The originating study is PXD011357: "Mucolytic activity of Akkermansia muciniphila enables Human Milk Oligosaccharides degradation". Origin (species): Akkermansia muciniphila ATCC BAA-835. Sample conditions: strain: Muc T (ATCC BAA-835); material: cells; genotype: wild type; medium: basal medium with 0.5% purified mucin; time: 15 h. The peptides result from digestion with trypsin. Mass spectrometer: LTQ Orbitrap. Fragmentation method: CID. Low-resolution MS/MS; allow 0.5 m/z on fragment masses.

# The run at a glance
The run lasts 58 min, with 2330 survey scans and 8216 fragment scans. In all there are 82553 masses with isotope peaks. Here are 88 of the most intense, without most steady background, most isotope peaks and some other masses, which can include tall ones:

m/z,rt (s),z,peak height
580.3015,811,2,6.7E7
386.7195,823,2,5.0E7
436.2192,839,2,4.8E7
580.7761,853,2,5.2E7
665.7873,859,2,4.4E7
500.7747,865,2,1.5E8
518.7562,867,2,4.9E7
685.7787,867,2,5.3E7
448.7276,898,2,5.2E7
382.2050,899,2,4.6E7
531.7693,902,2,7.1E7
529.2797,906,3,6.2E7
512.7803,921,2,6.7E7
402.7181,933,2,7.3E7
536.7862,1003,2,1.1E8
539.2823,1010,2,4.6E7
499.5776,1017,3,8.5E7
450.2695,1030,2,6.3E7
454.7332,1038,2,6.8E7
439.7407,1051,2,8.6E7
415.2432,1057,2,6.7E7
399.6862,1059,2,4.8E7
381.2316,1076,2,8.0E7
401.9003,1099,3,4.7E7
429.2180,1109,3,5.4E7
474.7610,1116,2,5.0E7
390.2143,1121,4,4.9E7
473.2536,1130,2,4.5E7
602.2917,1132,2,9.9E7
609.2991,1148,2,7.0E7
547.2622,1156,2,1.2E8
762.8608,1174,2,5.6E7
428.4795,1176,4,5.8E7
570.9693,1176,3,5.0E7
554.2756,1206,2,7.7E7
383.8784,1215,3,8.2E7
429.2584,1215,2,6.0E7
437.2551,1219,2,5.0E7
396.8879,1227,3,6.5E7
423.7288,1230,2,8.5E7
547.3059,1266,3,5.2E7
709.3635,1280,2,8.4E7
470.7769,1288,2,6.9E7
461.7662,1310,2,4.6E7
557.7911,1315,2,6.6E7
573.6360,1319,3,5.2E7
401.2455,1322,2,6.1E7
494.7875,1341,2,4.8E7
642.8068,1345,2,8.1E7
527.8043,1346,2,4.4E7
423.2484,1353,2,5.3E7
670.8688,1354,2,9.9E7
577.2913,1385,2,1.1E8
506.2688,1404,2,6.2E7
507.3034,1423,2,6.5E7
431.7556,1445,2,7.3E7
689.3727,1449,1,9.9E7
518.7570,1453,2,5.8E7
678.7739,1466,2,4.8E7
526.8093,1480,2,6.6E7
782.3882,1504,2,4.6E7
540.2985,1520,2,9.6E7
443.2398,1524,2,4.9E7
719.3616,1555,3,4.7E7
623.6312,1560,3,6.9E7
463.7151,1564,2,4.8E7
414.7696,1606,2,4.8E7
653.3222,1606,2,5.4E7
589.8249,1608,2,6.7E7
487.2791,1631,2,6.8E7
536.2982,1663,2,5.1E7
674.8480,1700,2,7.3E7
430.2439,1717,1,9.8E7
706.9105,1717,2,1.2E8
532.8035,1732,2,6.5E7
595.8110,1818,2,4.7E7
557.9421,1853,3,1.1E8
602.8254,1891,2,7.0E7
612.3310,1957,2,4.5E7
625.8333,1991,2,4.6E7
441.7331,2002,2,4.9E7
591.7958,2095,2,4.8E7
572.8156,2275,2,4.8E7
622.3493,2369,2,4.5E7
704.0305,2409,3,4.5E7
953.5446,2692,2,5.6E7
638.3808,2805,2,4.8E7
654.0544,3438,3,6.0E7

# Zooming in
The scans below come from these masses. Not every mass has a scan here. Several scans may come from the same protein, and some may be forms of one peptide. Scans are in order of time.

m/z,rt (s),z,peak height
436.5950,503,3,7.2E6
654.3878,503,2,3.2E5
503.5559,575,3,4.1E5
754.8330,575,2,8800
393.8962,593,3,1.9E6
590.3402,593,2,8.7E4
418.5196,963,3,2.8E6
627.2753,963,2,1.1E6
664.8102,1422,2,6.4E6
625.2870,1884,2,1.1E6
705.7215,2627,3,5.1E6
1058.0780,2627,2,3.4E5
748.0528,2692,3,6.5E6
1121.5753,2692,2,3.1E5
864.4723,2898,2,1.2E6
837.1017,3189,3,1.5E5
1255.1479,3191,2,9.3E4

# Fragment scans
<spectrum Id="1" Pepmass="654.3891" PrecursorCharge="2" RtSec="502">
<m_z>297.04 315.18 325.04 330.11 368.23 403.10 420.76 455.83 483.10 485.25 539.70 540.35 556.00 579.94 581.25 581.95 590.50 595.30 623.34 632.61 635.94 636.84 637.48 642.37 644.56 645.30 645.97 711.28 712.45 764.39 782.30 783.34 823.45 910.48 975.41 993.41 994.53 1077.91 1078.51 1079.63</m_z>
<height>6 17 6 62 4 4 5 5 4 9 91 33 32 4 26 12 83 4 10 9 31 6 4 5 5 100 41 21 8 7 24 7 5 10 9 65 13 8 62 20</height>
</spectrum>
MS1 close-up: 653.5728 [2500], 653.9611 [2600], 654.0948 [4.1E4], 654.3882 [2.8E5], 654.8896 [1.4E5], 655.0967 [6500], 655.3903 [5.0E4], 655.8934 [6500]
Sequence: KTPAKAPEAVPAK
How sure: almost certain
From: RNA polymerase sigma factor SigA (sigA, B2UM02)
Peak assignments: [(315.18, "y3"), (485.25, "y5"), (711.28, "y7"), (782.30, "y8"), (910.48, "y9"), (455.83, "y9^2"), (1078.51, "y11"), (539.70, "y11^2"), (590.50, "y12^2"), (823.45, "b8"), (993.41, "b10"), (297.04, "y3-H2O"), (764.39, "y8-H2O"), (975.41, "b10-H2O"), (581.25, "b12^2 or y12-H2O^2"), (645.30, "precursor-H2O^2"), (712.45, "y7+i"), (783.34, "y8+i"), (994.53, "b10+i"), (1079.63, "y11+i")]

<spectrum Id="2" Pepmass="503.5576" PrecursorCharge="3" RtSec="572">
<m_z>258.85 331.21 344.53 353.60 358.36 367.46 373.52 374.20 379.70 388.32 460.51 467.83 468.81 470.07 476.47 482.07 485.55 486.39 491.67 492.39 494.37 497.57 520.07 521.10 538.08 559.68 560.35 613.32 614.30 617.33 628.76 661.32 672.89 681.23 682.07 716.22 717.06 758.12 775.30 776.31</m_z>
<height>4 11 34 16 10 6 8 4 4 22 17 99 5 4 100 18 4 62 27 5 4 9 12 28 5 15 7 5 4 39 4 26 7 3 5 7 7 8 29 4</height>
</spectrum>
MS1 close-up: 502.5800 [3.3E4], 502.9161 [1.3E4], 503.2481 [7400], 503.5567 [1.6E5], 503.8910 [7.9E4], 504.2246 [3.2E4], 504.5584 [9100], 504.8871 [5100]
Sequence: QM[Oxidation]DM[Oxidation]PVNPC[Carbamidomethyl]KEK
How sure: almost certain
From: Large ribosomal subunit assembly factor BipA (bipA, B2UQ24)
Peak assignments: [(661.32, "y5"), (331.21, "y5^2"), (775.30, "y6"), (388.32, "y6^2"), (486.39, "y8^2"), (559.68, "y9^2"), (538.08, "b4"), (374.20, "b3-NH3"), (520.07, "b4-H2O"), (521.10, "b4-NH3"), (617.33, "y10^2 or b10^2"), (497.57, "precursor-H2O^3"), (776.31, "y6+i")]

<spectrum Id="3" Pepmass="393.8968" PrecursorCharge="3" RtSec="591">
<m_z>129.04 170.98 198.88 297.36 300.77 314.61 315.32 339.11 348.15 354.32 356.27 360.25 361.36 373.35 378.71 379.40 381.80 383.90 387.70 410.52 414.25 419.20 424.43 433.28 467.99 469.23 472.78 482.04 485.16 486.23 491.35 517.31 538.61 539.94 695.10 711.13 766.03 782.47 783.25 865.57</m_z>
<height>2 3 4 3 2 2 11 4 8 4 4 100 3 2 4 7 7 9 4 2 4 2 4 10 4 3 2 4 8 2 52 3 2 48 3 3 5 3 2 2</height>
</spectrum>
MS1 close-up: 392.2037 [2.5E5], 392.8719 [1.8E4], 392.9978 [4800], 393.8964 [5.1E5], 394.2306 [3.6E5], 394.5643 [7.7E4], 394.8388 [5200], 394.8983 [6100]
Against scan 1, this peptide measures about 128.10 Da lighter. Recurring here: that scan's y3, y5, y7, y8 and y11^2. Moved by the same mass: scan 1's b8 to 695.10 (b7 here).
Sequence: TPAKAPEAVPAK
How sure: almost certain
From: RNA polymerase sigma factor SigA (sigA, B2UM02)
Peak assignments: [(315.32, "y3"), (414.25, "y4"), (485.16, "y5"), (711.13, "y7"), (356.27, "y7^2"), (782.47, "y8"), (491.35, "y10^2"), (539.94, "y11^2"), (360.25, "y11^3"), (198.88, "b2"), (695.10, "b7"), (348.15, "b7^2"), (383.90, "b8^2"), (433.28, "b9^2"), (517.31, "b11^2"), (129.04, "y1-H2O"), (170.98, "a2"), (486.23, "y5+i")]

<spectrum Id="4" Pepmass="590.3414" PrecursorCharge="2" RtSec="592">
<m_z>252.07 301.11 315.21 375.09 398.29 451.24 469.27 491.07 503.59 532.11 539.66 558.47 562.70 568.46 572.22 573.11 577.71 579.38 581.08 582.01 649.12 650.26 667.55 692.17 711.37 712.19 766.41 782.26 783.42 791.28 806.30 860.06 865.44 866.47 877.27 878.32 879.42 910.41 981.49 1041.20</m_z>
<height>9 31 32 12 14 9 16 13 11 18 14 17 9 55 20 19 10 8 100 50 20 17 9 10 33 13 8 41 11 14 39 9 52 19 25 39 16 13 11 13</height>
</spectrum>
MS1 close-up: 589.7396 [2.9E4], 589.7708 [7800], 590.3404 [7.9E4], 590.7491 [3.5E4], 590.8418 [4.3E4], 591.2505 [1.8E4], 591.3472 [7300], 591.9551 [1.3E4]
The same neutral mass as scan 3, at another charge and at about the same time. Shared peaks include scan 3's y3, y7 and y8.
Sequence: TPAKAPEAVPAK
How sure: almost certain
From: RNA polymerase sigma factor SigA (sigA, B2UM02)
Peak assignments: [(315.21, "y3"), (711.37, "y7"), (782.26, "y8"), (910.41, "y9"), (981.49, "y10"), (398.29, "b4"), (469.27, "b5"), (766.41, "b8"), (865.44, "b9"), (252.07, "b3-H2O"), (451.24, "b5-H2O"), (581.08, "precursor-H2O^2"), (712.19, "y7+i"), (783.42, "y8+i"), (866.47, "b9+i")]

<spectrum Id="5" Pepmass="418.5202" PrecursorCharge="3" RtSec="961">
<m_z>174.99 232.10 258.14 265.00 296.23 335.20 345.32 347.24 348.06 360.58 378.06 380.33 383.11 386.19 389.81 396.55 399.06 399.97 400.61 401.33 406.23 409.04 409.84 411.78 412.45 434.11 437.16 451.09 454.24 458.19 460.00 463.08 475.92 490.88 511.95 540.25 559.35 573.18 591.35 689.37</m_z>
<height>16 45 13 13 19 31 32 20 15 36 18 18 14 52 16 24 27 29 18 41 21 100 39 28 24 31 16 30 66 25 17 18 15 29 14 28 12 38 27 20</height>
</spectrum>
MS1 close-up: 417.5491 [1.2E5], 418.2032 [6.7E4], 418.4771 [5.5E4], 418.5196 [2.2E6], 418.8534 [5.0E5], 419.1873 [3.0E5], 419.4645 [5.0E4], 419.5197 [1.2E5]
Sequence: KGQMEDMVC[Carbamidomethyl]R
How sure: highly likely
From: Large ribosomal subunit assembly factor BipA (bipA, B2UQ24)
Peak assignments: [(174.99, "y1"), (335.20, "y2"), (434.11, "y3"), (689.37, "b6"), (345.32, "b6^2"), (540.25, "b9^2"), (296.23, "b3-H2O")]

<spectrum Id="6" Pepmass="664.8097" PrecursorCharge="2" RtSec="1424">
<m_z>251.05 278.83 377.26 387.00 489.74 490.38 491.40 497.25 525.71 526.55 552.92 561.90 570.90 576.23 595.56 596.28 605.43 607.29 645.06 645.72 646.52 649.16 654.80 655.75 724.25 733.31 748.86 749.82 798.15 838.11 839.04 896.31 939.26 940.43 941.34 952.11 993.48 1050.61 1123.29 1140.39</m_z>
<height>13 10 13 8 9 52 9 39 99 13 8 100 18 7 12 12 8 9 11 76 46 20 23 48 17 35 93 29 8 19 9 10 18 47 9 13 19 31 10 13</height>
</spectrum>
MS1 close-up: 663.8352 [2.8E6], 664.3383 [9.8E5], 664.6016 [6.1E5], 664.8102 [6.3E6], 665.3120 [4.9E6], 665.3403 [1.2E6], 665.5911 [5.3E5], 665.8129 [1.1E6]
Sequence: DYGPYAGDITTR
How sure: almost certain
From: Large ribosomal subunit assembly factor BipA (bipA, B2UQ24)
Peak assignments: [(377.26, "y3"), (490.38, "y4"), (605.43, "y5"), (733.31, "y7"), (896.31, "y8"), (993.48, "y9"), (497.25, "y9^2"), (1050.61, "y10"), (525.71, "y10^2"), (607.29, "y11^2"), (596.28, "b5"), (724.25, "b7"), (649.16, "b6-H2O"), (251.05, "a2"), (655.75, "precursor-H2O^2"), (491.40, "y4+i")]

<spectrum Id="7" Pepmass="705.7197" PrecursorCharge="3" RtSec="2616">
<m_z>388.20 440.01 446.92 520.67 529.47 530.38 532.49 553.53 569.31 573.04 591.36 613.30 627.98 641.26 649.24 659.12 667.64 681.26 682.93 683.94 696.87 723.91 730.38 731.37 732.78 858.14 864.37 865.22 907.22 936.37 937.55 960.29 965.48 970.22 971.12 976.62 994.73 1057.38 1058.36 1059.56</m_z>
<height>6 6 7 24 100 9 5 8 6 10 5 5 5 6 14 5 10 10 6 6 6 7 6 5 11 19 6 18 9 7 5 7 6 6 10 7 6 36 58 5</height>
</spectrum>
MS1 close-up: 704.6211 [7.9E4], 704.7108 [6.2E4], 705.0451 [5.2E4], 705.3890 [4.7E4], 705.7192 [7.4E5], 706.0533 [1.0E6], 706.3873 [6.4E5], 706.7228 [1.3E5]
Sequence: SATKGDGIQLSPPVIFSLER
How sure: highly likely
From: Large ribosomal subunit assembly factor BipA (bipA, B2UQ24)
Peak assignments: [(960.29, "y8"), (1057.38, "y9"), (573.04, "y10^2"), (864.37, "y16^2"), (388.20, "b4"), (858.14, "b9"), (1058.36, "b11"), (529.47, "b11^2"), (732.78, "b15^2"), (520.67, "b11-H2O^2"), (667.64, "b14-NH3^2 or b14-H2O^2"), (971.12, "b19^2 or b10")]

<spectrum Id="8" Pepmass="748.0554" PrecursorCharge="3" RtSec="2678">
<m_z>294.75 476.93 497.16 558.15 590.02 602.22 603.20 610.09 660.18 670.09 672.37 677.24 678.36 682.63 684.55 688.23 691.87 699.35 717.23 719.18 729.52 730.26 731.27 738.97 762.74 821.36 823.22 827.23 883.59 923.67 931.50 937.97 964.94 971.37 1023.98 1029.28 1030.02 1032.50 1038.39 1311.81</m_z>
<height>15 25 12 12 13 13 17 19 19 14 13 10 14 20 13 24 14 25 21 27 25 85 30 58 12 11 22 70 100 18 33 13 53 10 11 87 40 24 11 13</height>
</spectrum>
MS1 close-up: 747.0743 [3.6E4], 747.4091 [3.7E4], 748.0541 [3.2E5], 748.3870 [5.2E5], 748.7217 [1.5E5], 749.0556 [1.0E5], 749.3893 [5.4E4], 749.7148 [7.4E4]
Sequence: AIEYIEPDELVEATPHFIR
How sure: highly likely
From: Large ribosomal subunit assembly factor BipA (bipA, B2UQ24)
Peak assignments: [(1311.81, "y11"), (762.74, "y13^2"), (827.23, "y14^2"), (883.59, "y15^2"), (964.94, "y16^2"), (1029.28, "y17^2"), (476.93, "b4"), (590.02, "b5"), (719.18, "b6"), (931.50, "b8"), (823.22, "y7-H2O")]

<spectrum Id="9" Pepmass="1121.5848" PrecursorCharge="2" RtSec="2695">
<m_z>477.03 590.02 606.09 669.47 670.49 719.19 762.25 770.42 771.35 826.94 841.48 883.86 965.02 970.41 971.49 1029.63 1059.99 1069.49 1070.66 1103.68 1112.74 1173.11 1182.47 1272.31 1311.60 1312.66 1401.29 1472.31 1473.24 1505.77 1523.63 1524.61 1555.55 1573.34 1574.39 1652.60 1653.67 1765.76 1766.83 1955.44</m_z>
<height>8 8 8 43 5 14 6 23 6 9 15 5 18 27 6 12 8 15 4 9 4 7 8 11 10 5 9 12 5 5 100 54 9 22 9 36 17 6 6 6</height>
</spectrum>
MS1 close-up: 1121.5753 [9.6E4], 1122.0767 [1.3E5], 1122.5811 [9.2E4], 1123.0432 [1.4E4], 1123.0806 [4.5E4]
Same neutral mass as scan 8, at another charge and at about the same time. The peaks in common include scan 8's b5, b6, y11, y13^2, y14^2, y15^2, y16^2 and y17^2.
Sequence: AIEYIEPDELVEATPHFIR
How sure: highly likely
From: Large ribosomal subunit assembly factor BipA (bipA, B2UQ24)
Peak assignments: [(669.47, "y5"), (770.42, "y6"), (841.48, "y7"), (970.41, "y8"), (1069.49, "y9"), (1182.47, "y10"), (1311.60, "y11"), (1523.63, "y13"), (762.25, "y13^2"), (1652.60, "y14"), (826.94, "y14^2"), (1765.76, "y15"), (883.86, "y15^2"), (965.02, "y16^2"), (1029.63, "y17^2"), (477.03, "b4"), (590.02, "b5"), (719.19, "b6"), (1272.31, "b11"), (1401.29, "b12"), (1472.31, "b13"), (1573.34, "b14"), (1505.77, "y13-H2O"), (1555.55, "b14-H2O"), (670.49, "y5+i"), (771.35, "y6+i"), (971.49, "y8+i"), (1070.66, "y9+i"), (1312.66, "y11+i"), (1473.24, "b13+i"), (1524.61, "y13+i"), (1574.39, "b14+i"), (1653.67, "y14+i"), (1766.83, "y15+i")]

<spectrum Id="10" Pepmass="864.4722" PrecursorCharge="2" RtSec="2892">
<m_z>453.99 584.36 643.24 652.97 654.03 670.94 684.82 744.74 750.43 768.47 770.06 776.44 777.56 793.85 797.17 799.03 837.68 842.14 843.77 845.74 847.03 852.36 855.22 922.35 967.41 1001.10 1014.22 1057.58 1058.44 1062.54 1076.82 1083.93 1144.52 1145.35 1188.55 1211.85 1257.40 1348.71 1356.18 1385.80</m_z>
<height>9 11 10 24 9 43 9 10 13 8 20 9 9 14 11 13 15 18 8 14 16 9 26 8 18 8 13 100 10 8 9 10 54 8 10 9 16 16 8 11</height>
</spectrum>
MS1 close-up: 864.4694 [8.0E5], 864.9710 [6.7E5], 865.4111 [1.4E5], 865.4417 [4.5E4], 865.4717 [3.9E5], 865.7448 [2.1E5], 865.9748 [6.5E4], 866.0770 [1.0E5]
Sequence: GDGIQLSPPVIFSLER
How sure: highly likely
From: Large ribosomal subunit assembly factor BipA (bipA, B2UQ24)
Peak assignments: [(1057.58, "y9"), (1144.52, "y10"), (1385.80, "y12"), (584.36, "b6"), (670.94, "b7"), (768.47, "b8"), (453.99, "b5-NH3"), (643.24, "a7"), (750.43, "b8-H2O or y13^2"), (855.22, "precursor-H2O^2"), (1058.44, "y9+i"), (1145.35, "y10+i")]

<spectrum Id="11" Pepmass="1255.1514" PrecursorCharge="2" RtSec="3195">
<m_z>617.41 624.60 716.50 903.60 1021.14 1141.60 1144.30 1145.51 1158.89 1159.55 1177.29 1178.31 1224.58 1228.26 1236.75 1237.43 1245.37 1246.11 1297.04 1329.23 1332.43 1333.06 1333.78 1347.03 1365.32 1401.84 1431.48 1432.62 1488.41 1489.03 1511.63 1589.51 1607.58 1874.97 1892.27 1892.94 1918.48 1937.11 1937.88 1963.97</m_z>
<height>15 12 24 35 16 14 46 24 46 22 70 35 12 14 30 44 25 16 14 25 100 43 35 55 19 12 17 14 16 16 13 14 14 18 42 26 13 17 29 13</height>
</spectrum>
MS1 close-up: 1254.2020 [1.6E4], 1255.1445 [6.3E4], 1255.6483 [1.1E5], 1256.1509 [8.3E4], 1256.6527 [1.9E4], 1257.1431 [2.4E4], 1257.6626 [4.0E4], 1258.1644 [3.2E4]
Sequence: TTGTLVSMETGVSTPFALVALEER
How sure: highly likely
From: Large ribosomal subunit assembly factor BipA (bipA, B2UQ24)
Peak assignments: [(1144.30, "y10"), (1245.37, "y11"), (1332.43, "y12"), (1431.48, "y13"), (1488.41, "y14"), (1589.51, "y15"), (1021.14, "b10"), (1177.29, "b12"), (1365.32, "b14"), (1892.94, "b19"), (1963.97, "b20"), (1228.26, "y11-NH3"), (1246.11, "precursor-H2O^2"), (1178.31, "b12+i"), (1432.62, "y13+i")]

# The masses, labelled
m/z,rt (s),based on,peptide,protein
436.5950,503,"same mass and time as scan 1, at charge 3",KTPAKAPEAVPAK,sigA
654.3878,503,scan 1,KTPAKAPEAVPAK,sigA
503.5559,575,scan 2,QM[Oxidation]DM[Oxidation]PVNPC[Carbamidomethyl]KEK,bipA
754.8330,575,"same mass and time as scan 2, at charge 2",QM[Oxidation]DM[Oxidation]PVNPC[Carbamidomethyl]KEK,bipA
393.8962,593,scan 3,TPAKAPEAVPAK,sigA
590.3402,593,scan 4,TPAKAPEAVPAK,sigA
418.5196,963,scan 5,KGQMEDMVC[Carbamidomethyl]R,bipA
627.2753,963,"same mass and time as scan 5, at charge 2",KGQMEDMVC[Carbamidomethyl]R,bipA
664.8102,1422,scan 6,DYGPYAGDITTR,bipA
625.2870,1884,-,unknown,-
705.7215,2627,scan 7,SATKGDGIQLSPPVIFSLER,bipA
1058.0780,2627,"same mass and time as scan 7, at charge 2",SATKGDGIQLSPPVIFSLER,bipA
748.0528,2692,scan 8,AIEYIEPDELVEATPHFIR,bipA
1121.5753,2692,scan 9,AIEYIEPDELVEATPHFIR,bipA
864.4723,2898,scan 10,GDGIQLSPPVIFSLER,bipA
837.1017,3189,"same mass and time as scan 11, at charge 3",TTGTLVSMETGVSTPFALVALEER,bipA
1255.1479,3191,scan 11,TTGTLVSMETGVSTPFALVALEER,bipA

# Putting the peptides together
- Scans 1, 3 and 4: 2 peptides of RNA polymerase sigma factor SigA (sigA, B2UM02). These scans cover residues 91-103 of its 688 residues.
- Scans 2, 5, 6, 7, 8, 9, 10 and 11: 7 peptides of Large ribosomal subunit assembly factor BipA (bipA, B2UQ24). These scans cover residues 428-437, 477-512, 535-546 and 553-591 of its 611 residues.